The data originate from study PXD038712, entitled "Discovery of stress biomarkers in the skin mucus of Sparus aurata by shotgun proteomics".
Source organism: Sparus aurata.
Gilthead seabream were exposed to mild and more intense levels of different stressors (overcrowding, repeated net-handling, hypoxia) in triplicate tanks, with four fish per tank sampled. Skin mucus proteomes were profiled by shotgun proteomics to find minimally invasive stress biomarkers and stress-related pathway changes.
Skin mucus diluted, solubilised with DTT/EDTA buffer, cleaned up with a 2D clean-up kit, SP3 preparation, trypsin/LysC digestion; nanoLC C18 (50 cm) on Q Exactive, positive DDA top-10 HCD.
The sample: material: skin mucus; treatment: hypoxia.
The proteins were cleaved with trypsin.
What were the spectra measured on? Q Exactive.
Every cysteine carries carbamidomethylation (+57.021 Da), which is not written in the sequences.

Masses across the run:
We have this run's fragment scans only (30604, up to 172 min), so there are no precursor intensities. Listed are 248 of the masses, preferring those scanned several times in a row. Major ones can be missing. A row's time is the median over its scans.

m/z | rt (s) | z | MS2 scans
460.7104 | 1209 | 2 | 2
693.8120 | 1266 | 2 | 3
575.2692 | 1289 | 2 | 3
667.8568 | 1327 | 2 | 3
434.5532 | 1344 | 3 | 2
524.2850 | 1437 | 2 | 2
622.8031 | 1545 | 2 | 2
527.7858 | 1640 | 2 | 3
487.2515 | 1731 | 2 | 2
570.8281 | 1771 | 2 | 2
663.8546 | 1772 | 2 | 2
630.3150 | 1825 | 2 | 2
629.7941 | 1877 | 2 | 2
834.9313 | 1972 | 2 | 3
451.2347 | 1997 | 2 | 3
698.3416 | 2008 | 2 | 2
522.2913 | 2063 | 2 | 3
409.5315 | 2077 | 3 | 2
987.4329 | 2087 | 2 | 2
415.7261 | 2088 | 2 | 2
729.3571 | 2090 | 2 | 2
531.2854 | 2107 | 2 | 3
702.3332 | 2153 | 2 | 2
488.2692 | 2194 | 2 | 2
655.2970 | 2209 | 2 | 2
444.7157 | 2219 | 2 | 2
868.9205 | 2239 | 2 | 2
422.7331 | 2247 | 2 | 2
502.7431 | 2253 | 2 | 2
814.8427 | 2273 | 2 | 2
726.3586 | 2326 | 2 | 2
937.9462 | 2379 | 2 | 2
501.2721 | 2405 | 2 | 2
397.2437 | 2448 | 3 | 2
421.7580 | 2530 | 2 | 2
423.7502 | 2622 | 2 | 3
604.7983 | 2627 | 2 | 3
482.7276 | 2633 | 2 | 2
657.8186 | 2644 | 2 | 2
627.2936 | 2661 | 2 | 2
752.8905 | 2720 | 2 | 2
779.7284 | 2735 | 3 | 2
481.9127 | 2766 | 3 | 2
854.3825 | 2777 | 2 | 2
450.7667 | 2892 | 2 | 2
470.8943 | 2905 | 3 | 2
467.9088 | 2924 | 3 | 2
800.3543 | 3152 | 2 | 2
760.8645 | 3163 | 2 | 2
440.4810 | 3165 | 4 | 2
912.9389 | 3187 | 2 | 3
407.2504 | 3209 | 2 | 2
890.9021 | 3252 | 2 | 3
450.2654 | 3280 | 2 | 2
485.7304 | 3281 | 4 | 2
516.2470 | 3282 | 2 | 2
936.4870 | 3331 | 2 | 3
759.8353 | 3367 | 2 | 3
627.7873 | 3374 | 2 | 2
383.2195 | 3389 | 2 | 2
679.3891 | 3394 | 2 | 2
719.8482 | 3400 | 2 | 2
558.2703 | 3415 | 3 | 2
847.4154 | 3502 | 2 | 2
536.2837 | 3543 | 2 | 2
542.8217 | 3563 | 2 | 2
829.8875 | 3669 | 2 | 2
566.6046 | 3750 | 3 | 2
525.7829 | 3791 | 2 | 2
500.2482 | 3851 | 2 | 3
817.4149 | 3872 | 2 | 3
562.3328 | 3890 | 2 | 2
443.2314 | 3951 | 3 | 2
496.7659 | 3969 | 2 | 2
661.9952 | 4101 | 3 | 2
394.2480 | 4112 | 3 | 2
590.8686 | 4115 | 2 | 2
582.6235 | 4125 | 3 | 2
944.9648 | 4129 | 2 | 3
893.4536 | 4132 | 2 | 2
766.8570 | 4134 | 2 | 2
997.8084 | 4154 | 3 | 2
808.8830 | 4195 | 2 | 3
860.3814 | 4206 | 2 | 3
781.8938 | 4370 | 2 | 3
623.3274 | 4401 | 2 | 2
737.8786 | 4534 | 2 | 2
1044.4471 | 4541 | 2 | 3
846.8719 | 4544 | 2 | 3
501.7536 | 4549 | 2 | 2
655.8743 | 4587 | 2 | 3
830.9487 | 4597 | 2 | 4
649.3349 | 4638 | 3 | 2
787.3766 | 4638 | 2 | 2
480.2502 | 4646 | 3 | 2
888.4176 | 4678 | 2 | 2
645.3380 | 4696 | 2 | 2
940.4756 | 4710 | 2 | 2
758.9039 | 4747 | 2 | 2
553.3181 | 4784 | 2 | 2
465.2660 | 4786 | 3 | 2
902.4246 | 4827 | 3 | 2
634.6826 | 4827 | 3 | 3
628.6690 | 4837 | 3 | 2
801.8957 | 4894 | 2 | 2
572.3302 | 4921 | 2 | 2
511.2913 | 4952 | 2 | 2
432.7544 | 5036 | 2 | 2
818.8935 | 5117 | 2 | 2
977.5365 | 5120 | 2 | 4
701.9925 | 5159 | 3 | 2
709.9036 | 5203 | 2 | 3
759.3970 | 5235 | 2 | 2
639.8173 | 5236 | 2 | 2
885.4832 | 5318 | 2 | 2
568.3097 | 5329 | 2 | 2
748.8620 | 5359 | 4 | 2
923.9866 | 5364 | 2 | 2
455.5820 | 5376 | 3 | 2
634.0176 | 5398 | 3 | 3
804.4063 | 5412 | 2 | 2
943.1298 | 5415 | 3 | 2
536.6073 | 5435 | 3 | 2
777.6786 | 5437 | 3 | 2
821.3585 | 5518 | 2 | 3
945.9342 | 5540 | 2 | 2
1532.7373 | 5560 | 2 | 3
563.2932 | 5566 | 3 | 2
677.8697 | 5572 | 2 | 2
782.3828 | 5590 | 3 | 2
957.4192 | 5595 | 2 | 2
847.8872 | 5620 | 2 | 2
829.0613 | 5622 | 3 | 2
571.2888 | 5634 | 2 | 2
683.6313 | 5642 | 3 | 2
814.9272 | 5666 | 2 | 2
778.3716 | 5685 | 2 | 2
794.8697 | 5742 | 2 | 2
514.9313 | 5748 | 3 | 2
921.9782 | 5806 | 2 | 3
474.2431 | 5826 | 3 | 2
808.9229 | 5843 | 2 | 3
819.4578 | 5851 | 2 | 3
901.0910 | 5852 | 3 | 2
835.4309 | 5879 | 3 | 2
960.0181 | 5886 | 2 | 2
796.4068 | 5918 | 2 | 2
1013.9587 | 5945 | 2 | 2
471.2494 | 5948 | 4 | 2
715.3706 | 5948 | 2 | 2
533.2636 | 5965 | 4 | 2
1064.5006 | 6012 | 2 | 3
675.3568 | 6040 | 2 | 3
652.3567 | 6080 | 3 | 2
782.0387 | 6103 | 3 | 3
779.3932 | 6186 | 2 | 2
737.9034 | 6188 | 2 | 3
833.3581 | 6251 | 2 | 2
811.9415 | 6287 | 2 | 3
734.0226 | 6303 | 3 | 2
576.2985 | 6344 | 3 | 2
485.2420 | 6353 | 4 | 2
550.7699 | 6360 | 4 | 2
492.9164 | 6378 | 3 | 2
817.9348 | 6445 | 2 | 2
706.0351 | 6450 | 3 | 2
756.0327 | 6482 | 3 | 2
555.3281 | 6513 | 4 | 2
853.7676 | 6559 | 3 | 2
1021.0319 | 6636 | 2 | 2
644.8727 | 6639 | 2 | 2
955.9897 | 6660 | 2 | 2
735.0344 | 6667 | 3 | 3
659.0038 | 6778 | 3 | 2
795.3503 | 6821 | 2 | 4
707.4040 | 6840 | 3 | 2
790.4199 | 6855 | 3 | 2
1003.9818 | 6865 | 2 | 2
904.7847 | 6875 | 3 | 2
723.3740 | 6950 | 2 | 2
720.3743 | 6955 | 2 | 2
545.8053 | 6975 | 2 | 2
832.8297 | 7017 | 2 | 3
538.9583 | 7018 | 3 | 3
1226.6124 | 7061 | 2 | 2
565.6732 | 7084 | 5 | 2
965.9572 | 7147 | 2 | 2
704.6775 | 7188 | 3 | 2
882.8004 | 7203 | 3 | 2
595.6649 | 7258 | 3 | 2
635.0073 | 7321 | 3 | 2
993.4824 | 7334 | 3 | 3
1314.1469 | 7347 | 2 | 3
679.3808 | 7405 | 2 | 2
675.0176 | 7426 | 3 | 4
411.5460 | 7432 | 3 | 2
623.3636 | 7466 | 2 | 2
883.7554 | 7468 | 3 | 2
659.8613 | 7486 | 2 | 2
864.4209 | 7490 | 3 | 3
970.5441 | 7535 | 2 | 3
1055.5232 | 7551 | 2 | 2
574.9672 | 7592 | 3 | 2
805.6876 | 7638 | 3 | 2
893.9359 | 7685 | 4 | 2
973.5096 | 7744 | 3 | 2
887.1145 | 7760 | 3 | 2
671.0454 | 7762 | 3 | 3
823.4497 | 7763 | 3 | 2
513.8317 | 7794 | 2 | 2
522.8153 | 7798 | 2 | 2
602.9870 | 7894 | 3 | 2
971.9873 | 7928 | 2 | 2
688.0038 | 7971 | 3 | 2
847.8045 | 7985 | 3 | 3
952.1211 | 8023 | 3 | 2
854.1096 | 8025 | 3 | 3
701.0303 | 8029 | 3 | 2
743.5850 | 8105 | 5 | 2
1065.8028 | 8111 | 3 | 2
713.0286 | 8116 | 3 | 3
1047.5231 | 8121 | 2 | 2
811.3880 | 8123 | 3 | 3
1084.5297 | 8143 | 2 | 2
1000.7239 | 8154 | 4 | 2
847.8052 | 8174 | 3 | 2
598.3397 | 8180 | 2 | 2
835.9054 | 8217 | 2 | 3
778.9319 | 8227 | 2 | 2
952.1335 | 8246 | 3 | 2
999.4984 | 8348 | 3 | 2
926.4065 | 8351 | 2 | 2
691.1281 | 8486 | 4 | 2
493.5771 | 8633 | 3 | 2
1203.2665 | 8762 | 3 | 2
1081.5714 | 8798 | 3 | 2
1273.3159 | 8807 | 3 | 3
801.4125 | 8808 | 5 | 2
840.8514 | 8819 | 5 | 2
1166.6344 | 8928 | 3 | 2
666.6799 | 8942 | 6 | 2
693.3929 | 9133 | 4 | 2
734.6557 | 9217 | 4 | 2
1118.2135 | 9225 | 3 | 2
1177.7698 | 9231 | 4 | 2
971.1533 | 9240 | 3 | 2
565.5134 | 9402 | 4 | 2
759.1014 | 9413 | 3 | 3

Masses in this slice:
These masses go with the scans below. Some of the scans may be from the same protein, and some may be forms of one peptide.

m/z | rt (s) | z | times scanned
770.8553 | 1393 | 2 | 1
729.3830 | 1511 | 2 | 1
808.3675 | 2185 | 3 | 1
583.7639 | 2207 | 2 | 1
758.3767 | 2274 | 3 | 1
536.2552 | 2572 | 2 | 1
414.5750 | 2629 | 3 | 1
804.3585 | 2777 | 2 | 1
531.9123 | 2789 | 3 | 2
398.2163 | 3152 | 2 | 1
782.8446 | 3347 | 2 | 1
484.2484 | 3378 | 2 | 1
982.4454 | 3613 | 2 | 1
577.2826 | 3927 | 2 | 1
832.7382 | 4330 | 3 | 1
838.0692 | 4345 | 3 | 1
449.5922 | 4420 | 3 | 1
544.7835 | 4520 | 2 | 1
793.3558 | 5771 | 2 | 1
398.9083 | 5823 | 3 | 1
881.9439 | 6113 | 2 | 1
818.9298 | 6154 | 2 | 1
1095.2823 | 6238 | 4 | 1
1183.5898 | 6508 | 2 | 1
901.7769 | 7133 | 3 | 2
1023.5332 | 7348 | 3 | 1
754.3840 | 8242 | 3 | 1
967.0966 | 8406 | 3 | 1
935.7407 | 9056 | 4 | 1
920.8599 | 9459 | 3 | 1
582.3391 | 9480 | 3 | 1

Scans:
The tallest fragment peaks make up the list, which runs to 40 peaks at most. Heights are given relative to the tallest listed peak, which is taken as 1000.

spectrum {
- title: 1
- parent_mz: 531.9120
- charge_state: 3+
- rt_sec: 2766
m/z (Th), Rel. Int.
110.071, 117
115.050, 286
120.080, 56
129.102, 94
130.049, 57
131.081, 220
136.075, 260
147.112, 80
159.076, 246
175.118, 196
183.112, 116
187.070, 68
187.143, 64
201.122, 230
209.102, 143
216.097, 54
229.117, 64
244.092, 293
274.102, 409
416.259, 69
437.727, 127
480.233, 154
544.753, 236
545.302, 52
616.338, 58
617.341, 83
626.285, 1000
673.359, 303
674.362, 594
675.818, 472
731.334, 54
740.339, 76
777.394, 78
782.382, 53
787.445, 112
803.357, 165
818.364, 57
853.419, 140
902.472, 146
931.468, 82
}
Suggested sequence: no reliable match

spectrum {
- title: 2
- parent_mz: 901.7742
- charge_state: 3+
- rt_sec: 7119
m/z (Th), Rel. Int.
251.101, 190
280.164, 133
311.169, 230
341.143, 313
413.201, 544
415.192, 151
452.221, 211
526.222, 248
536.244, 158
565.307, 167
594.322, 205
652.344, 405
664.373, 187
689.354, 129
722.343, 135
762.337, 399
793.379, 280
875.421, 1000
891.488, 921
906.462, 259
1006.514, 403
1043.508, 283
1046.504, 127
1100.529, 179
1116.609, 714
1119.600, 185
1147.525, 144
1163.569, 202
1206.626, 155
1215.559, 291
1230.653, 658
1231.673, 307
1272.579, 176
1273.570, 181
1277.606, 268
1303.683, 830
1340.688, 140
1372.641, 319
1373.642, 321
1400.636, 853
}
Suggested sequence: DYTRPELPAGDGQPSLDPTVAAAFSK
Probability: 90%
From: Polypyrimidine tract binding protein 2b (PTBP2, A0A671X588)
What each peak is: a2 = 251.101; int PAGD = 341.143; int PSLD = 413.201; int PAGDGQ = 526.222; b4 = 536.244; y6 = 594.322; y13++ = 652.344; b6 = 762.337; b7 = 875.421; y9 = 891.488; y10 = 1006.514; b9 = 1043.508; b20-H2O++ = 1046.504; b10 = 1100.529; y11 = 1119.600; y12 = 1206.626; b11 = 1215.559; b12 = 1272.579; y13 = 1303.683; a13 = 1372.641; a13 M+1 = 1373.642; b13 = 1400.636

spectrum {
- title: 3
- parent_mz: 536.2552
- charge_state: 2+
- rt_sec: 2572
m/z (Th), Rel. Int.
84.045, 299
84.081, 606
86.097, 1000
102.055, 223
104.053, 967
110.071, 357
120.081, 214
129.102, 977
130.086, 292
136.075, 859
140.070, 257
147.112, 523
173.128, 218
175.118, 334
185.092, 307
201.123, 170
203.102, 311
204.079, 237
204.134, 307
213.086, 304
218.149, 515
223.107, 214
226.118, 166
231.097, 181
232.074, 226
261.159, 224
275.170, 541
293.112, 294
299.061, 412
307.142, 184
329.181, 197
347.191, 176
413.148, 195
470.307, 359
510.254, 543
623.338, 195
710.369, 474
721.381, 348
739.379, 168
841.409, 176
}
Suggested sequence: ETMSIYEAK
Probability: 99%
From: Epiplakin 1 (EPPK1, A0A671YTV5)
What each peak is: imm(E-H2O) = 84.045; imm(K-NH3) = 84.081; imm(L/I) = 86.097; a1 = 102.055; imm(M) = 104.053; y1-H2O = 129.102; y1-NH3 = 130.086; imm(Y) = 136.075; y1 = 147.112; y2-NH3 = 201.123; a2 = 203.102; b2-H2O = 213.086; y2 = 218.149; b2 = 231.097; int YE = 293.112; y3-H2O = 329.181; y3 = 347.191; y4 = 510.254; y5 = 623.338; y6 = 710.369; y7 = 841.409

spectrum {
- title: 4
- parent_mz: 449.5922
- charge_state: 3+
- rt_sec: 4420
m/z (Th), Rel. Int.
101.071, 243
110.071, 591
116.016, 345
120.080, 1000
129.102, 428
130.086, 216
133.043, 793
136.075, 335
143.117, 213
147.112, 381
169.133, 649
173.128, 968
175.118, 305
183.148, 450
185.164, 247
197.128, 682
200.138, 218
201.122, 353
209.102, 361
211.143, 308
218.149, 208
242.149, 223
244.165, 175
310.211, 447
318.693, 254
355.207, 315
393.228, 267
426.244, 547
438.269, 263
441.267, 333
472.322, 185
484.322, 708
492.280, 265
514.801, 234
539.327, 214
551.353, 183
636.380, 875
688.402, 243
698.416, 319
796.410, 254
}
Suggested sequence: LPVIQCPLAHAK
Probability: 99%
From: N-acetylneuraminate lyase (npl, A0A671X4G8)
What each peak is: imm(Q) = 101.071; imm(H) = 110.071; y1-H2O = 129.102; y1-NH3 = 130.086; imm(C(cam)) = 133.043; y1 = 147.112; a2 = 183.148; y2-H2O = 200.138; y2-NH3 = 201.122; b2 = 211.143; y2 = 218.149; b3 = 310.211; y6++ = 318.693; y3 = 355.207; y4 = 426.244; int PVIQ = 438.269; y5 = 539.327; b5 = 551.353; y6 = 636.380; y7 = 796.410

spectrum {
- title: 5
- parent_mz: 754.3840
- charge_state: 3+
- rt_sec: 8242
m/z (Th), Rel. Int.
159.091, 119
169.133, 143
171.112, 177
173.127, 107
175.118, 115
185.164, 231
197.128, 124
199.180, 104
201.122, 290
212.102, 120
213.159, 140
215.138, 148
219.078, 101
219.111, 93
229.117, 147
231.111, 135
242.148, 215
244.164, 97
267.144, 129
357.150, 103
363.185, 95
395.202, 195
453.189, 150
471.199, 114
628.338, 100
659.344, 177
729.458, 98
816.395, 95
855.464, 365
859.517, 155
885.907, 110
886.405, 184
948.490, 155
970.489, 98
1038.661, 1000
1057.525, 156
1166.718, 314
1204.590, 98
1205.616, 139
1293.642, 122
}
Suggested sequence: NNQFQALLQFSDPVNAQQAK
Probability: 90%
From: Polypyrimidine tract binding protein 2b (PTBP2, A0A671X588)
What each peak is: y2-NH3 = 201.122; b3 = 357.150; y6 = 659.344; b7 = 816.395; y8 = 855.464; y9 = 970.489

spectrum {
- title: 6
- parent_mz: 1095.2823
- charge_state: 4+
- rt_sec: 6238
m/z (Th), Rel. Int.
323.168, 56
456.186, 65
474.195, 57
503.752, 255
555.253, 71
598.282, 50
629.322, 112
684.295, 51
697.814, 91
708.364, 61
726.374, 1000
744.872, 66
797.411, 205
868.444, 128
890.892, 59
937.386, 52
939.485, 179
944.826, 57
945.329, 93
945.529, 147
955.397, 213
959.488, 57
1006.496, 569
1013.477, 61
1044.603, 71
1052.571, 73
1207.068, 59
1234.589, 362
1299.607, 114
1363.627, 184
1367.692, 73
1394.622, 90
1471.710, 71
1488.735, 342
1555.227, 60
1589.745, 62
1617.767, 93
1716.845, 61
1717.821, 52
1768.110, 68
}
Suggested sequence: NTQQHMSQPQVNMQQPAVHVQGQEPLTASMLAAAPPQEQK
Probability: 60%
From: a variant or close relative of Polyadenylate-binding protein (pabpc1a, A0A671V875), if the peptide is right
What each peak is: int PPQ = 323.168; y5 = 629.322; y6-H2O = 708.364; y6 = 726.374; y7 = 797.411; y8 = 868.444; b15++ = 890.892; b8-H2O = 937.386; y9 = 939.485; b8 = 955.397; y10 = 1052.571; b24++ = 1363.627; b29-NH3++ = 1589.745

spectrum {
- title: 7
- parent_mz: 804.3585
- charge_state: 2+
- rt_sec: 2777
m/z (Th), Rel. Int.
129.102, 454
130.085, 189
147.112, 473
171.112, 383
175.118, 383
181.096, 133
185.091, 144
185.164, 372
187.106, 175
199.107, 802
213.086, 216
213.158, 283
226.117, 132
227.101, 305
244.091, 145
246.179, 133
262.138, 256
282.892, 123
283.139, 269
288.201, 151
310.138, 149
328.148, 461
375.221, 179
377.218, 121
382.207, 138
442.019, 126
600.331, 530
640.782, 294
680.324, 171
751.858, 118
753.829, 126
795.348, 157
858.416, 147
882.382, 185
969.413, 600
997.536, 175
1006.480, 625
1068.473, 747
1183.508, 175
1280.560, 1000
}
Suggested sequence: TPEPDVSSDSSEMVK
Probability: 99%
From: Inhibitor of nuclear factor kappa-B kinase subunit alpha (CHUK, A0A671YKM0)
What each peak is: y1-H2O = 129.102; y1-NH3 = 130.085; y1 = 147.112; a2 = 171.112; b2-H2O = 181.096; int PD-CO = 185.091; int VS = 187.106; b2 = 199.107; int PD = 213.086; int PE = 227.101; y2 = 246.179; b3-H2O = 310.138; b3 = 328.148; y3 = 377.218; y12++ = 640.782; y6 = 680.324; y14++ = 753.829; y7 = 795.348; y8 = 882.382; y9 = 969.413; y10 = 1068.473; y11 = 1183.508; y12 = 1280.560

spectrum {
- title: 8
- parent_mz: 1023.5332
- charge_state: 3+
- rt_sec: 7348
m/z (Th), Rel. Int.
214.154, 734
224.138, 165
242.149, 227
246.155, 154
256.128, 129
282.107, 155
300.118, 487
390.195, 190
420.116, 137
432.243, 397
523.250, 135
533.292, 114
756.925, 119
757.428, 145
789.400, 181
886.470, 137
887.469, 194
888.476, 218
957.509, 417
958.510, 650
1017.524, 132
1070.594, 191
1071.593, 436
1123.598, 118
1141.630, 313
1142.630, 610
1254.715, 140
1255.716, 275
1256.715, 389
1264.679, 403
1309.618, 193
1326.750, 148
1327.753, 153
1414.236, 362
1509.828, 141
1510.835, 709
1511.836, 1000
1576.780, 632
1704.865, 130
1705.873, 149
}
Suggested sequence: QLPSDPSATGILALKPAVYEEVQQTPSTK
Probability: 90%
From: Inter-alpha-trypsin inhibitor heavy chain 3b, tandem duplicate 2 (itih3b.2, A0A671YDN4)
What each peak is: a2 = 214.154; b2-H2O = 224.138; b2 = 242.149; int PSA = 256.128; int PSD-H2O = 282.107; int PSD = 300.118; y4 = 432.243; b5-H2O = 523.250; y5 = 533.292; y7 = 789.400; y8 = 888.476; y9 = 1017.524; y24++ = 1264.679; y11 = 1309.618; y27++ = 1414.236; y14 = 1576.780; y15 = 1704.865; y15 M+1 = 1705.873

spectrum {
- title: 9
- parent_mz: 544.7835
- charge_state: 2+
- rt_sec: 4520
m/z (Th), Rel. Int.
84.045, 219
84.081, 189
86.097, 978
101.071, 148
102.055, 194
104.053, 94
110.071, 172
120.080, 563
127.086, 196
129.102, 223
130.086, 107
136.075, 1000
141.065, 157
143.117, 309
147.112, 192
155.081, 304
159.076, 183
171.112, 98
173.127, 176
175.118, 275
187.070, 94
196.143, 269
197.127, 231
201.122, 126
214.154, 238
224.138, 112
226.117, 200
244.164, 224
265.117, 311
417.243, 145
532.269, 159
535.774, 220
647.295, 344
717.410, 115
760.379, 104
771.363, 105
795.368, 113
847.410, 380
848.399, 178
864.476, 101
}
Suggested sequence: QLSLDDIER
Probability: 99%
From: Ubiquitin like 4A (UBL4A, A0A671V7F3)
What each peak is: imm(E-H2O) = 84.045; imm(L/I) = 86.097; a1 = 101.071; imm(E) = 102.055; y1 = 175.118; a2 = 214.154; b2-H2O = 224.138; y3 = 417.243; y4 = 532.269; prec-H2O++ = 535.774; y5 = 647.295; y6 = 760.379; y7 = 847.410

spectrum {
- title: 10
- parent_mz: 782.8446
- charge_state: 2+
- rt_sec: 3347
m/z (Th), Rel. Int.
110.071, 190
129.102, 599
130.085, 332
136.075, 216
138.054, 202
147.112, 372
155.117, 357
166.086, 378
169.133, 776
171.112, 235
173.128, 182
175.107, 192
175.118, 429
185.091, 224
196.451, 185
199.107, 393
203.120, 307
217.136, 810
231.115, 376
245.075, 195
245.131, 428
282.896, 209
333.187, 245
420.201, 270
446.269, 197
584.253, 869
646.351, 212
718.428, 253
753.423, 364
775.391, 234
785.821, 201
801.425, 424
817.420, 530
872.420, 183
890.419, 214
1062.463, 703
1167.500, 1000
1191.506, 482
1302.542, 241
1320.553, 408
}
Suggested sequence: LMEEGDDEAELASR
Probability: 99%
From: Nucleolar protein 10 (NOL10, A0A671U7Z3)
What each peak is: y1 = 175.118; a2 = 217.136; b2 = 245.131; y3 = 333.187; y4 = 446.269; y6 = 646.351; y7 = 775.391; y8 = 890.419; y10 = 1062.463; y11 = 1191.506; y12-H2O = 1302.542; y12 = 1320.553

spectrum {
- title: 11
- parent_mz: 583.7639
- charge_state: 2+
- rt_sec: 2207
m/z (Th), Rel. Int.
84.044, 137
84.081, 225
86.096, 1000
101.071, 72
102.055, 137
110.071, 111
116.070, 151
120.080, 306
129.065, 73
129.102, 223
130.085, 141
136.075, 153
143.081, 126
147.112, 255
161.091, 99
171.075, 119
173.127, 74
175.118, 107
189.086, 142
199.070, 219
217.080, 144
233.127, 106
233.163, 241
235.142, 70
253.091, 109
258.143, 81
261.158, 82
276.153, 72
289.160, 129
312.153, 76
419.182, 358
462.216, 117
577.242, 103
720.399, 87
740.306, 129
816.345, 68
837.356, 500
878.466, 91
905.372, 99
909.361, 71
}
Suggested sequence: ESLPYDGEEK
Probability: 99%
From: Protein kinase C iota type (PRKCI, A0A671Z1P6)
What each peak is: imm(E-H2O) = 84.044; imm(K-NH3) = 84.081; imm(L/I) = 86.096; a1 = 102.055; y1-H2O = 129.102; y1-NH3 = 130.085; imm(Y) = 136.075; y1 = 147.112; a2 = 189.086; b2-H2O = 199.070; b2 = 217.080; y2-H2O = 258.143; y2 = 276.153; b3-H2O = 312.153; y7++ = 419.182; y4 = 462.216; y5 = 577.242; y6 = 740.306; y7 = 837.356

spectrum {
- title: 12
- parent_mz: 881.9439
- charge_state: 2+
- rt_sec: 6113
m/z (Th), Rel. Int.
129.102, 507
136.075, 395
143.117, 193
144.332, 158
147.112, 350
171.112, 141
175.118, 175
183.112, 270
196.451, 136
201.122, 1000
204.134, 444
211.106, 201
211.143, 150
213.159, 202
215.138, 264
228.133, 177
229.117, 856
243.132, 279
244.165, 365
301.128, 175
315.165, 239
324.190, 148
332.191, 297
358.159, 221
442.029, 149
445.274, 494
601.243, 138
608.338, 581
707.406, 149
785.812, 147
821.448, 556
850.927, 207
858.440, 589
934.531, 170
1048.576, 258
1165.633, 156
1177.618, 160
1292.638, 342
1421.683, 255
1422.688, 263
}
Suggested sequence: EVIEDENINVYLQGK
Probability: 99%
From: Epiplakin 1 (EPPK1, A0A671YTV5)
What each peak is: y1-H2O = 129.102; imm(Y) = 136.075; y1 = 147.112; a2 = 201.122; y2 = 204.134; b2-H2O = 211.106; int VI = 213.159; int IE-CO = 215.138; int NI = 228.133; b2 = 229.117; int IE = 243.132; y3-NH3 = 315.165; b3-H2O = 324.190; y3 = 332.191; int IED = 358.159; y4 = 445.274; y5 = 608.338; y6 = 707.406; y7 = 821.448; y8 = 934.531; y9 = 1048.576; y10 = 1177.618; y11 = 1292.638; y12 = 1421.683; y12 M+1 = 1422.688

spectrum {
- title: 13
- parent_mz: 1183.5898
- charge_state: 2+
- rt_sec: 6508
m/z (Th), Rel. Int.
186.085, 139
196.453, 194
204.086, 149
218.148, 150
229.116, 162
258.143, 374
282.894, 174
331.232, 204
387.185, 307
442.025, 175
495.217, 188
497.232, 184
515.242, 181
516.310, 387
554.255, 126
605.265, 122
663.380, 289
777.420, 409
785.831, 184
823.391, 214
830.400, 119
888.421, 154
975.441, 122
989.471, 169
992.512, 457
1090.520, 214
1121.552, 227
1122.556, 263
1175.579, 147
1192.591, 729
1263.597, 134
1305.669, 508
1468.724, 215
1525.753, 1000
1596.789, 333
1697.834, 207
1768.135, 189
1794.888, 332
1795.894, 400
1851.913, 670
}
Suggested sequence: TGVEQGPTAGYLAESQNFGQLAK
Probability: 99%
From: Trifunctional enzyme subunit alpha, mitochondrial (HADHA, A0A671Z208)
What each peak is: int QG = 186.085; y2 = 218.148; int VE = 229.116; b3 = 258.143; y3 = 331.232; b4 = 387.185; b5-H2O = 497.232; b5 = 515.242; y5 = 516.310; b6-H2O = 554.255; y6 = 663.380; y7 = 777.420; b9-H2O = 823.391; y9 = 992.512; y10 = 1121.552; y10 M+1 = 1122.556; y11 = 1192.591; y12 = 1305.669; y13 = 1468.724; y14 = 1525.753; y15 = 1596.789; y16 = 1697.834; y17 = 1794.888; y17 M+1 = 1795.894; y18 = 1851.913

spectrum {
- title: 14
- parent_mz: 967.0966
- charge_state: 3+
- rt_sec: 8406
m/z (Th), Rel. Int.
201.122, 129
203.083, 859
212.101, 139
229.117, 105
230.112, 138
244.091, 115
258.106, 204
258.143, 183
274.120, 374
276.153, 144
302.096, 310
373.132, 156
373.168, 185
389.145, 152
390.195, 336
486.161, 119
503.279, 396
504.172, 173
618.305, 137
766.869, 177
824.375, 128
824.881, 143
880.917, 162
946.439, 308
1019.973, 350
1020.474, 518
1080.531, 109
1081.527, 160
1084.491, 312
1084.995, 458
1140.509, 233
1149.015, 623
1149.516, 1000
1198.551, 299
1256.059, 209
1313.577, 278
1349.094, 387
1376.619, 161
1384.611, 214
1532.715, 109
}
Suggested sequence: MAADDVEEFMIDRPEQEFQDLNEK
Probability: 99%
From: Programmed cell death 10b (PDCD10, A0A671V7E4)
What each peak is: int VE-CO = 201.122; b2 = 203.083; int VE = 229.117; int EQ-CO = 230.112; int QD = 244.091; int EQ = 258.106; y2-H2O = 258.143; b3 = 274.120; y2 = 276.153; int ADD = 302.096; int AADD = 373.132; y3-NH3 = 373.168; b4 = 389.145; y3 = 390.195; b5-H2O = 486.161; y4 = 503.279; b5 = 504.172; y5 = 618.305; y12++ = 766.869; y13++ = 824.375; y13++ M+1 = 824.881; y14++ = 880.917; y15++ = 946.439; y16++ = 1019.973; y16++ M+1 = 1020.474; y17++ = 1084.491; y17++ M+1 = 1084.995; y18-NH3++ = 1140.509; y18++ = 1149.015; y18++ M+1 = 1149.516; y19++ = 1198.551; y20++ = 1256.059; y21++ = 1313.577; y22++ = 1349.094; y11 = 1376.619; y23++ = 1384.611; y12 = 1532.715

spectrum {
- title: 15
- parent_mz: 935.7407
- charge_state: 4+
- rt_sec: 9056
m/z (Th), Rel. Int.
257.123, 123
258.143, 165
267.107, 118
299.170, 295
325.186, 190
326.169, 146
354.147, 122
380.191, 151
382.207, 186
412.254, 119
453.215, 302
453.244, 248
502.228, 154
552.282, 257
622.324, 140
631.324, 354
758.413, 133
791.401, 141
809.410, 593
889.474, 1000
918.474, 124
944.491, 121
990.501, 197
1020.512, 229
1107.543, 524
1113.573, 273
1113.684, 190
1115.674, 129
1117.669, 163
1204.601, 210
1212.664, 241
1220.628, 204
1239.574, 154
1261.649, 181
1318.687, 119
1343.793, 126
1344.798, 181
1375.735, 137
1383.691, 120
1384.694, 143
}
Suggested sequence: EHLTSLQPGLNAIMQASLPVQQYLSMPFEQIQK
Probability: 90%
From: THO complex 5 (THOC5, A0A671W2X4)
What each peak is: int QQ = 257.123; y2-NH3 = 258.143; b2 = 267.107; int LNA = 299.170; int PVQ = 325.186; b3 = 380.191; int PGLN = 382.207; int LNAI = 412.254; int PVQQ = 453.244; int PFEQ = 502.228; b12-H2O++ = 622.324; b12++ = 631.324; b7-H2O = 791.401; b7 = 809.410; y7 = 889.474; y15++ = 918.474; y8 = 1020.512; y9 = 1107.543; y10 = 1220.628; b12 = 1261.649; y11 = 1383.691; y11 M+1 = 1384.694

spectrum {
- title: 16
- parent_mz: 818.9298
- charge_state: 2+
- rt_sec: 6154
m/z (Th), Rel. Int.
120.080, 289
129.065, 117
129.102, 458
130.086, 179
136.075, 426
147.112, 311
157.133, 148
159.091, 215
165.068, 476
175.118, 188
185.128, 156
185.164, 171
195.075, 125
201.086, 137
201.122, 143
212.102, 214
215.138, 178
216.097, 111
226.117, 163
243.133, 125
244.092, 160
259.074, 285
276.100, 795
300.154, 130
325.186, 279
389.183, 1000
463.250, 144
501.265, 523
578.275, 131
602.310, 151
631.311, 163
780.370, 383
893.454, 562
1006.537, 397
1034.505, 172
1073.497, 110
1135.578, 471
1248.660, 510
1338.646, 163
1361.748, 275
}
Suggested sequence: M(+15.99)QLLEIITTDQTSK
Probability: 99%
From: Trifunctional enzyme subunit alpha, mitochondrial (HADHA, A0A671Z208)
What each peak is: y1-H2O = 129.102; y1-NH3 = 130.086; y1 = 147.112; b2-CH4SO = 212.102; int IT = 215.138; int DQ-CO = 216.097; int LE = 243.133; int DQ = 244.092; b2-NH3 = 259.074; b2 = 276.100; b3-CH4SO = 325.186; b3 = 389.183; y4 = 463.250; y5 = 578.275; b5 = 631.311; y7 = 780.370; y8 = 893.454; y9 = 1006.537; y10 = 1135.578; y11 = 1248.660; y12 = 1361.748

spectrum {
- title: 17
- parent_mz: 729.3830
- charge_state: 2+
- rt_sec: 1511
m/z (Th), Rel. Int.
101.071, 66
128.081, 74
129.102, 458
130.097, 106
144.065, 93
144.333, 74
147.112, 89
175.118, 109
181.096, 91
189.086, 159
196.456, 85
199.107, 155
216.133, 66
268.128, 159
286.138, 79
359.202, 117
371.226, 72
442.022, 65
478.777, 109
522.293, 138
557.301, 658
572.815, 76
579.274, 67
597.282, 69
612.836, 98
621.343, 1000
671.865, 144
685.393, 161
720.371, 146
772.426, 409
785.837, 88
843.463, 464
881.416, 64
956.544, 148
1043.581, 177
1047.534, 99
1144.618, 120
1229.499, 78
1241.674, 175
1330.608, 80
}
Suggested sequence: DTPTSLASKPTPSR
Probability: 99%
From: Mical-like 2b (micall2b, A0A671TH46)
What each peak is: y1 = 175.118; int TP-H2O = 181.096; a2 = 189.086; int TP = 199.107; int SK = 216.133; a3 = 286.138; y3 = 359.202; y9++ = 478.777; y10++ = 522.293; y5 = 557.301; y11++ = 572.815; b6-H2O = 597.282; y12++ = 621.343; y13++ = 671.865; y6 = 685.393; prec-H2O++ = 720.371; y7 = 772.426; y8 = 843.463; y9 = 956.544; y10 = 1043.581; y11 = 1144.618; y12 = 1241.674

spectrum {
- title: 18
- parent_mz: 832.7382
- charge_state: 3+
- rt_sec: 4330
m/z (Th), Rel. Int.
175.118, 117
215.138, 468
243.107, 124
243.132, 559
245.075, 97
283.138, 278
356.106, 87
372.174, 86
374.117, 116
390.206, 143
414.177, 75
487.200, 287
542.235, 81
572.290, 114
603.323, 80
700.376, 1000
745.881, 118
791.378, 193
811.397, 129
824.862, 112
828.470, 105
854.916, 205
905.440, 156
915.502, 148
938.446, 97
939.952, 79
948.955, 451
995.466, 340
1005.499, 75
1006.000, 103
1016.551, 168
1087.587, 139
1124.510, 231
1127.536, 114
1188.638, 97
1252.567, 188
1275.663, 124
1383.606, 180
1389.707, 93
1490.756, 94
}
Suggested sequence: LEEDISTSMTNSTATSKPPVTMR
Probability: 99%
From: Poly(rC) binding protein 2 (LOC115584729, A0A671WBR0)
What each peak is: y1 = 175.118; a2 = 215.138; b2 = 243.132; int ED = 245.075; int EED-H2O = 356.106; b3 = 372.174; int EED = 374.117; b4 = 487.200; y5 = 603.323; y6 = 700.376; y14++ = 745.881; y15++ = 811.397; y7 = 828.470; y16++ = 854.916; y17++ = 905.440; y8 = 915.502; y18-H2O++ = 939.952; y18++ = 948.955; y19++ = 1005.499; y19++ M+1 = 1006.000; y9 = 1016.551; y10 = 1087.587; y21++ = 1127.536; y11 = 1188.638; y12 = 1275.663; y13 = 1389.707; y14 = 1490.756

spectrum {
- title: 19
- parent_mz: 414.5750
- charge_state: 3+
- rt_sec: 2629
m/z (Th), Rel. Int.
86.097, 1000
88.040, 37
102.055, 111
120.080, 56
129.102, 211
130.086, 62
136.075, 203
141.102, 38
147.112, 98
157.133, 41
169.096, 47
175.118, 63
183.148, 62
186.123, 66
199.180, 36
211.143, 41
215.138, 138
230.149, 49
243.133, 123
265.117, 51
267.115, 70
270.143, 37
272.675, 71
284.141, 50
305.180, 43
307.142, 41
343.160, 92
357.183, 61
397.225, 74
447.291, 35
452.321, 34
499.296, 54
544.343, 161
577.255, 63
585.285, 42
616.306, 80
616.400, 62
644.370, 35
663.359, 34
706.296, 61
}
Suggested sequence: LEINDLPATKK
Probability: 99%
From: 26S proteasome non-ATPase regulatory subunit 13 (PSMD13, A0A671WLZ0)
What each peak is: imm(L/I) = 86.097; imm(D) = 88.040; imm(E) = 102.055; y1-H2O = 129.102; y1-NH3 = 130.086; int PA-CO = 141.102; y1 = 147.112; int PA = 169.096; int LP-CO = 183.148; int LP = 211.143; a2 = 215.138; int TK = 230.149; b2 = 243.133; int PAT = 270.143; y5++ = 272.675; int IND = 343.160; y4 = 447.291; y5 = 544.343; b5 = 585.285

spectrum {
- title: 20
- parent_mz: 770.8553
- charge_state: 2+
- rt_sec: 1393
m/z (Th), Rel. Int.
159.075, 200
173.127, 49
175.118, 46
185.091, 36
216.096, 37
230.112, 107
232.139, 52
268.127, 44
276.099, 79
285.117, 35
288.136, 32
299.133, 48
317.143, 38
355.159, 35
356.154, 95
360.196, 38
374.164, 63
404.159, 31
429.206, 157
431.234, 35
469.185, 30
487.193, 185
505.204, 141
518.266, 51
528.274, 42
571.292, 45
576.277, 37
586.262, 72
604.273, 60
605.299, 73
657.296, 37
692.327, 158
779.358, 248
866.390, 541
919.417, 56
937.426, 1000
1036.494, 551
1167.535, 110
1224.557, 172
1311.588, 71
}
Suggested sequence: TGASGMVASSSSSAQGR
Probability: 99%
From: Ubiquitin like 4A (UBL4A, A0A671V7F3)
What each peak is: b2 = 159.075; y1 = 175.118; int GAS = 216.096; b3 = 230.112; y2 = 232.139; int SGM = 276.099; int GMV = 288.136; b4-H2O = 299.133; b4 = 317.143; b5-H2O = 356.154; y3 = 360.196; b5 = 374.164; y4 = 431.234; b6-H2O = 487.193; b6 = 505.204; y5 = 518.266; a7 = 576.277; b7-H2O = 586.262; b7 = 604.273; y6 = 605.299; b8-H2O = 657.296; y7 = 692.327; y8 = 779.358; y9 = 866.390; y10-H2O = 919.417; y10 = 937.426; y11 = 1036.494; y12 = 1167.535; y13 = 1224.557; y14 = 1311.588

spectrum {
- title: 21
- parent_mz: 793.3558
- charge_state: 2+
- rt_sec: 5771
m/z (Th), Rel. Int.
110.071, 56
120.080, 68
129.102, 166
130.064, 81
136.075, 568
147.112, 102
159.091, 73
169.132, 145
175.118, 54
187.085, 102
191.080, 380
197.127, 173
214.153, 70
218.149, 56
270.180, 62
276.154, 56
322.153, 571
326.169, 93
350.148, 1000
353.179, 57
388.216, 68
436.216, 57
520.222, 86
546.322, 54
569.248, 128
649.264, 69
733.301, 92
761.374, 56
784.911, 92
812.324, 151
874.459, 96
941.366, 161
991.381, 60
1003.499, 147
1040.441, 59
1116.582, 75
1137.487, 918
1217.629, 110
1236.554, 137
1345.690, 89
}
Suggested sequence: YWVPVEYEDEEK
Probability: 99%
From: Protein flightless-1 homolog (FLII, A0A671WMV3)
What each peak is: y1-H2O = 129.102; imm(Y) = 136.075; y1 = 147.112; imm(W) = 159.091; int VP-CO = 169.132; int VP = 197.127; y2 = 276.154; a2 = 322.153; int PVE = 326.169; b2 = 350.148; y4 = 520.222; y9++ = 569.248; y5 = 649.264; int PVEYED = 733.301; y6 = 812.324; y7 = 941.366; y8 = 1040.441; y9 = 1137.487; y10 = 1236.554

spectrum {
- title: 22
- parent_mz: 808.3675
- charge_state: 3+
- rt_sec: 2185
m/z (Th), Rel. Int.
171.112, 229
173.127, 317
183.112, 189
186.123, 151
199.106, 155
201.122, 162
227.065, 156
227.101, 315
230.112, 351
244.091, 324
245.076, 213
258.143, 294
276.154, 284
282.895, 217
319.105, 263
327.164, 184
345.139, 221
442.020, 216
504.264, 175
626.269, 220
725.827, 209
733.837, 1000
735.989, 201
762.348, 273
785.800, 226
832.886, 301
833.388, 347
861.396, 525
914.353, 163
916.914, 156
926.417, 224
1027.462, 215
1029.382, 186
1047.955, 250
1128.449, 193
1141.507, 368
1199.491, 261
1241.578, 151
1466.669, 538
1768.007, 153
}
Suggested sequence: VTQDEEGPTPEVNGHAEEVEEK
Probability: 99%
From: Erythrocyte membrane protein band 4.1 like 2 (EPB41L2, A0A671Y5X0)
What each peak is: int PT-CO = 171.112; a2 = 173.127; b2-H2O = 183.112; int PT = 199.106; b2 = 201.122; int DE-H2O = 227.065; int PE = 227.101; int TQ = 230.112; int QD = 244.091; int DE = 245.076; y2-H2O = 258.143; y2 = 276.154; int TQD = 345.139; y4 = 504.264; y13++ = 733.837; y6 = 762.348; y15++ = 832.886; y7 = 833.388; y16++ = 861.396; y17-H2O++ = 916.914; y9 = 1027.462; y19++ = 1047.955; y10 = 1141.507; y13 = 1466.669

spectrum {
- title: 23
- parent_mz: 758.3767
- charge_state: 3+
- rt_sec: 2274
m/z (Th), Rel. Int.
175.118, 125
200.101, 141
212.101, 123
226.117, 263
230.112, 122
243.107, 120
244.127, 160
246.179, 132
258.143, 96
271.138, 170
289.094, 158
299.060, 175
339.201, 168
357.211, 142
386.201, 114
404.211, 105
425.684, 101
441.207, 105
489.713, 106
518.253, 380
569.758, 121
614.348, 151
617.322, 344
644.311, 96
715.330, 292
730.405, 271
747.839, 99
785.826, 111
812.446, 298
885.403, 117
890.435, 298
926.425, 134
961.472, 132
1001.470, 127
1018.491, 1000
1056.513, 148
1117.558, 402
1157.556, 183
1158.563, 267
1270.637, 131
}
Suggested sequence: unknown

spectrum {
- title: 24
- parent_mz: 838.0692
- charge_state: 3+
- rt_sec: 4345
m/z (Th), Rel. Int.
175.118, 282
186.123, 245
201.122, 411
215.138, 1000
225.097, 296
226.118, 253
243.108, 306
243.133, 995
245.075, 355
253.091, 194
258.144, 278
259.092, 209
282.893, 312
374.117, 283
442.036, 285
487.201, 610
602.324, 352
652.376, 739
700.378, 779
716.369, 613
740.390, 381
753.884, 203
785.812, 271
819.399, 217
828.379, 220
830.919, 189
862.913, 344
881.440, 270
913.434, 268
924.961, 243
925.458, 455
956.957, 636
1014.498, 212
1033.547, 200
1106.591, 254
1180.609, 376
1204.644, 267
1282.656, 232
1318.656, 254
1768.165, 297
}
Compared with scan 18, this peptide measures about 15.99 Da heavier. Shared peaks include that scan's b2, b4 and y1. Shifted by that mass, divided by the ion's charge: that scan's y6 to 716.369, y11 to 1204.644, y14++ to 753.884, y15++ to 819.399, y16++ to 862.913.
Suggested sequence: LEEDISTSMTNSTATSKPPVTM(+15.99)R
Probability: 85%
From: Poly(rC) binding protein 2 (LOC115584729, A0A671WBR0)
What each peak is: y1 = 175.118; a2 = 215.138; b2 = 243.133; int EED = 374.117; b4 = 487.201; y6-CH4SO = 652.376; y6 = 716.369; y14++ = 753.884; y15++ = 819.399; y16-CH4SO++ = 830.919; y16++ = 862.913; y17-CH4SO++ = 881.440; y17++ = 913.434; y18-CH4SO++ = 924.961; y18-CH4SO++ M+1 = 925.458; y18++ = 956.957; y11 = 1204.644

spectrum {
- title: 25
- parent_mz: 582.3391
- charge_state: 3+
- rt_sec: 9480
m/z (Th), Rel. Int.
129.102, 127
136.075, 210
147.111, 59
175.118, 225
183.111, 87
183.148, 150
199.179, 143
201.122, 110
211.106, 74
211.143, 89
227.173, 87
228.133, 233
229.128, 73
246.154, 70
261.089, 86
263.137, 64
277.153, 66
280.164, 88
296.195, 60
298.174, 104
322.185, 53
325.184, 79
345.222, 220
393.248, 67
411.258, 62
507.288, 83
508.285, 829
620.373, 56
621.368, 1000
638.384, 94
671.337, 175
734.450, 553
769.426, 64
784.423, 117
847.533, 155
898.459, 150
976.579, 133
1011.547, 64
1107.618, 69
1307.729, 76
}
Suggested sequence: INPLSLM(+15.99)EIILFVAR
Probability: 99%
From: 26S proteasome non-ATPase regulatory subunit 13 (PSMD13, A0A671WLZ0)
What each peak is: y1 = 175.118; int LS-H2O = 183.111; int PL-CO = 183.148; int II-CO = 199.179; int LS = 201.122; b2-NH3 = 211.106; int PL = 211.143; int II = 227.173; b2 = 228.133; y2-NH3 = 229.128; y2 = 246.154; int PLS-H2O = 280.164; int PLS = 298.174; b3 = 325.184; y3 = 345.222; int PLSL = 411.258; b5-H2O = 507.288; b6-H2O = 620.373; b6 = 638.384; y9 = 1107.618; y11 = 1307.729

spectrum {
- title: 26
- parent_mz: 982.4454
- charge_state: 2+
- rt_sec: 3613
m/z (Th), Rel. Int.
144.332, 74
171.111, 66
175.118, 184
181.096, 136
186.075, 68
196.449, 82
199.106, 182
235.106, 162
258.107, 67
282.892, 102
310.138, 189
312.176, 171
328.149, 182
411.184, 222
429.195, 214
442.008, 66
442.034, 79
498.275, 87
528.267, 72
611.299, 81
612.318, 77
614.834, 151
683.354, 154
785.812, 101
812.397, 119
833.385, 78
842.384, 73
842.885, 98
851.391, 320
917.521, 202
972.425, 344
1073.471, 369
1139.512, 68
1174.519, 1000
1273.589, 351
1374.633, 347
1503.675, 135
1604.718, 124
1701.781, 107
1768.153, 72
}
Suggested sequence: DFPTETVTTCEANSVHR
Probability: 99%
From: SUEL-type lectin domain-containing protein (LOC115584335, A0A671U3B8)
What each peak is: int PT-CO = 171.111; y1 = 175.118; int PT-H2O = 181.096; int PT = 199.106; a2 = 235.106; int PTE-H2O = 310.138; y2 = 312.176; int PTE = 328.149; int PTET = 429.195; y4 = 498.275; int PTETV = 528.267; y5 = 612.318; y6 = 683.354; y7 = 812.397; y15-H2O++ = 842.384; y15-NH3++ = 842.885; y15++ = 851.391; y8 = 972.425; y9 = 1073.471; y10 = 1174.519; y11 = 1273.589; y12 = 1374.633; y13 = 1503.675; y14 = 1604.718; y15 = 1701.781

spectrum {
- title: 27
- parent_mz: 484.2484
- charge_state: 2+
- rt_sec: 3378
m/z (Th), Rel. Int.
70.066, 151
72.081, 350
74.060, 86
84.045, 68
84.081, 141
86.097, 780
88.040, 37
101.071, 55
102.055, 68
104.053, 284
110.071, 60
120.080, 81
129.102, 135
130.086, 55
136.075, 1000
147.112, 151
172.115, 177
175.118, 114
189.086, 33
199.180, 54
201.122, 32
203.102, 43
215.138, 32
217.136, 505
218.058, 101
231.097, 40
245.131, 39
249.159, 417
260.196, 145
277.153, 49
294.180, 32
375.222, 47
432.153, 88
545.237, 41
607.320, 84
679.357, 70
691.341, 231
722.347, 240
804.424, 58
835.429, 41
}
Suggested sequence: YLGCVDIK
Probability: 99%
From: 26S proteasome non-ATPase regulatory subunit 13 (PSMD13, A0A671WLZ0)
What each peak is: imm(V) = 72.081; imm(K-NH3) = 84.081; imm(L/I) = 86.097; imm(D) = 88.040; y1-H2O = 129.102; y1-NH3 = 130.086; imm(Y) = 136.075; y1 = 147.112; int GC = 218.058; a2 = 249.159; y2 = 260.196; b2 = 277.153; y3 = 375.222; int GCVD = 432.153; y6 = 691.341; y7 = 804.424

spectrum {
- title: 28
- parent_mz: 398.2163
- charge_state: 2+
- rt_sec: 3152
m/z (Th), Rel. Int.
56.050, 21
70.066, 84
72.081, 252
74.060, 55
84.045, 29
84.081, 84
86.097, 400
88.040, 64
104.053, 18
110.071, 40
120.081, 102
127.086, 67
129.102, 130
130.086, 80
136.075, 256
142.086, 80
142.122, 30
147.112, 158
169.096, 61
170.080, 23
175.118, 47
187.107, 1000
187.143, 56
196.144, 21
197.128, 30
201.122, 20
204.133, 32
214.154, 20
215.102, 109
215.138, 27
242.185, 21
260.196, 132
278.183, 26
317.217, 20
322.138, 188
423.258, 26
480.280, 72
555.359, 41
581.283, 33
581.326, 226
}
Suggested sequence: DVTGYLK
Probability: 99%
From: 26S proteasome non-ATPase regulatory subunit 13 (PSMD13, A0A671WLZ0)
What each peak is: imm(V) = 72.081; imm(T) = 74.060; imm(K-NH3) = 84.081; imm(L/I) = 86.097; a1 = 88.040; y1-H2O = 129.102; y1-NH3 = 130.086; imm(Y) = 136.075; y1 = 147.112; a2 = 187.107; int VT = 201.122; b2 = 215.102; y2-H2O = 242.185; y2 = 260.196; int TGY = 322.138; y3 = 423.258; y4 = 480.280; y5 = 581.326

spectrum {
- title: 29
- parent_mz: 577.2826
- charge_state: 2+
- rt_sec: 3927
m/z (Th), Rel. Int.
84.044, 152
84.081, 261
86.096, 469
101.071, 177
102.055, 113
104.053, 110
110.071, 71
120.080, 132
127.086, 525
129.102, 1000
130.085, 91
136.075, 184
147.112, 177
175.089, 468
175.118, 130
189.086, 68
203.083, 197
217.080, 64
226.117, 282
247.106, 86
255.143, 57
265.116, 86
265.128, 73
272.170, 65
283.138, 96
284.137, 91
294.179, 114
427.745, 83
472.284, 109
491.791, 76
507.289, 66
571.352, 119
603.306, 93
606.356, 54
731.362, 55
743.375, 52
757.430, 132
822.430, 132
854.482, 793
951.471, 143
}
Suggested sequence: AMESEVNVFK
Probability: 99%
From: THO complex 5 (THOC5, A0A671W2X4)
What each peak is: imm(E-H2O) = 84.044; imm(K-NH3) = 84.081; imm(E) = 102.055; imm(M) = 104.053; imm(F) = 120.080; y1-H2O = 129.102; y1-NH3 = 130.085; y1 = 147.112; a2 = 175.089; b2 = 203.083; y2 = 294.179; y4 = 507.289; y5 = 606.356; y7 = 822.430; y8 = 951.471
Probable co-eluting peptide: GNKPWVSLPR, 2+, precursor 577.33. Ions: y1 = 175.118; y2 = 272.170; y4 = 472.284; y5 = 571.352; y6 = 757.430; y7 = 854.482

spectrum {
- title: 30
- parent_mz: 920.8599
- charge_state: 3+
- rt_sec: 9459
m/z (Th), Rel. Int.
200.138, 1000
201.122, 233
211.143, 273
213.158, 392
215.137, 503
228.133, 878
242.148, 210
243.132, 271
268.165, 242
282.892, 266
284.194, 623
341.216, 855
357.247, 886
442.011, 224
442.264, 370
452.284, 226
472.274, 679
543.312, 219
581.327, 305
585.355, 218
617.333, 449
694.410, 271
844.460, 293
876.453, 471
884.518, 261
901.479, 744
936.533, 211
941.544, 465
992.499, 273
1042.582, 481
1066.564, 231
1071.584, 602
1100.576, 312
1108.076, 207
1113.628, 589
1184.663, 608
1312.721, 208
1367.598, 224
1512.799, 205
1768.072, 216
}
Suggested sequence: NLLTPGIALELLEAQAATGWIIDPIK
Probability: 99%
From: Epiplakin 1 (EPPK1, A0A671YTV5)
What each peak is: a2 = 200.138; int PI = 211.143; int LT = 215.137; b2 = 228.133; int GIA = 242.148; int LE = 243.132; int PGI = 268.165; b3 = 341.216; y3 = 357.247; b4 = 442.264; int PGIAL = 452.284; y4 = 472.274; int PGIALE = 581.327; y5 = 585.355; y7 = 884.518; y8 = 941.544; y9 = 1042.582; y10 = 1113.628; y11 = 1184.663; y12 = 1312.721; y14 = 1512.799

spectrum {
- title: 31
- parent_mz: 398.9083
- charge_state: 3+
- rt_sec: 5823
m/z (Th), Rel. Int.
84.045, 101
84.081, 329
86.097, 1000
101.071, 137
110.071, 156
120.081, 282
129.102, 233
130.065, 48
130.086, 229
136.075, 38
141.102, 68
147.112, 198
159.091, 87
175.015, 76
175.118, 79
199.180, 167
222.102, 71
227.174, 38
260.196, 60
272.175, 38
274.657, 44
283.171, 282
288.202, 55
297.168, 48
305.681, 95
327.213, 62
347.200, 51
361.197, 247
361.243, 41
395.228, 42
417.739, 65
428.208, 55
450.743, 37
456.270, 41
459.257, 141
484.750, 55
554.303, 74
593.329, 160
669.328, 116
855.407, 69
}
Suggested sequence: RLWHQLTLK
Probability: 99%
From: 26S proteasome non-ATPase regulatory subunit 13 (PSMD13, A0A671WLZ0)
What each peak is: imm(Q-NH3) = 84.045; imm(K-NH3) = 84.081; imm(L/I) = 86.097; imm(Q) = 101.071; imm(H) = 110.071; y1-H2O = 129.102; y1-NH3 = 130.086; y1 = 147.112; imm(W) = 159.091; y2 = 260.196; b4++ = 297.168; b5++ = 361.197; y3 = 361.243; b6++ = 417.739; b3 = 456.270; b7-H2O++ = 459.257; b4 = 593.329

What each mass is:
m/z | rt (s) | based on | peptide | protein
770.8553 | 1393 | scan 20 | TGASGMVASSSSSAQGR | UBL4A
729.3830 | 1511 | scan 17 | DTPTSLASKPTPSR | micall2b
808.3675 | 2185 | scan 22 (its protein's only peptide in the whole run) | VTQDEEGPTPEVNGHAEEVEEK | EPB41L2 (rests on one peptide)
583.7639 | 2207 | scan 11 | ESLPYDGEEK | PRKCI
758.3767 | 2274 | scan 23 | unlabelled | -
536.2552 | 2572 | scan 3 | ETMSIYEAK | EPPK1
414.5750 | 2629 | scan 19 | LEINDLPATKK | PSMD13
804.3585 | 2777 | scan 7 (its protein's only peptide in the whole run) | TPEPDVSSDSSEMVK | CHUK (rests on one peptide)
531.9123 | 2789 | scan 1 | unlabelled | -
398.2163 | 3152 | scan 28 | DVTGYLK | PSMD13
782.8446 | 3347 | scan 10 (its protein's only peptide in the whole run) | LMEEGDDEAELASR | NOL10 (rests on one peptide)
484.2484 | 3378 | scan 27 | YLGCVDIK | PSMD13
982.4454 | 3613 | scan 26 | DFPTETVTTCEANSVHR | SUEL-type lectin domain-containing protein (A0A671U3B8)
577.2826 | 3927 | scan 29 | AMESEVNVFK | THOC5
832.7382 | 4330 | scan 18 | LEEDISTSMTNSTATSKPPVTMR | Poly(rC) binding protein 2 (A0A671WBR0)
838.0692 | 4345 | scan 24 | LEEDISTSMTNSTATSKPPVTM(+15.99)R | Poly(rC) binding protein 2 (A0A671WBR0)
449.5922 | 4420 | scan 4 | LPVIQCPLAHAK | npl
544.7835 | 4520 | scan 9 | QLSLDDIER | UBL4A
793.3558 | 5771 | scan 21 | YWVPVEYEDEEK | FLII
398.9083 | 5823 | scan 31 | RLWHQLTLK | PSMD13
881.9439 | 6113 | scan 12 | EVIEDENINVYLQGK | EPPK1
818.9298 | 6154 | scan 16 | M(+15.99)QLLEIITTDQTSK | HADHA
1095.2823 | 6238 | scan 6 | NTQQHMSQPQVNMQQPAVHVQGQEPLTASMLAAAPPQEQK (uncertain) | a variant or close relative of pabpc1a, if the peptide is right
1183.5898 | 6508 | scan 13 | TGVEQGPTAGYLAESQNFGQLAK | HADHA
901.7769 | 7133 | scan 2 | DYTRPELPAGDGQPSLDPTVAAAFSK | PTBP2
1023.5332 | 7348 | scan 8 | QLPSDPSATGILALKPAVYEEVQQTPSTK | itih3b.2
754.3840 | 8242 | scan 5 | NNQFQALLQFSDPVNAQQAK | PTBP2
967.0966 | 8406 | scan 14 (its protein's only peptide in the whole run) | MAADDVEEFMIDRPEQEFQDLNEK | PDCD10 (rests on one peptide)
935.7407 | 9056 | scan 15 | EHLTSLQPGLNAIMQASLPVQQYLSMPFEQIQK | THOC5
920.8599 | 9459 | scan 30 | NLLTPGIALELLEAQAATGWIIDPIK | EPPK1
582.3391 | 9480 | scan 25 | INPLSLM(+15.99)EIILFVAR | PSMD13

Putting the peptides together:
- Scans 2 and 5: 2 peptides of Polypyrimidine tract binding protein 2b (PTBP2, A0A671X588). These scans cover residues 199-218 and 254-279 of its 501 residues.
- Scans 3, 12 and 30: 3 peptides of Epiplakin 1 (EPPK1, A0A671YTV5). These scans cover residues 238-252, 932-957 and 1566-1574 of its 3531 residues.
- Scans 9 and 20: 2 peptides of Ubiquitin like 4A (UBL4A, A0A671V7F3). These scans cover residues 78-94 and 129-137 of its 156 residues.
- Scans 13 and 16: 2 peptides of Trifunctional enzyme subunit alpha, mitochondrial (HADHA, A0A671Z208). These scans cover residues 310-332 and 506-519 of its 763 residues.
- Scans 15 and 29: 2 peptides of THO complex 5 (THOC5, A0A671W2X4). These scans cover residues 228-260 and 604-613 of its 687 residues.
- Scans 19, 25, 27, 28 and 31: 5 peptides of 26S proteasome non-ATPase regulatory subunit 13 (PSMD13, A0A671WLZ0). These scans cover residues 19-25, 50-58, 89-103, 141-151 and 197-204 of its 394 residues.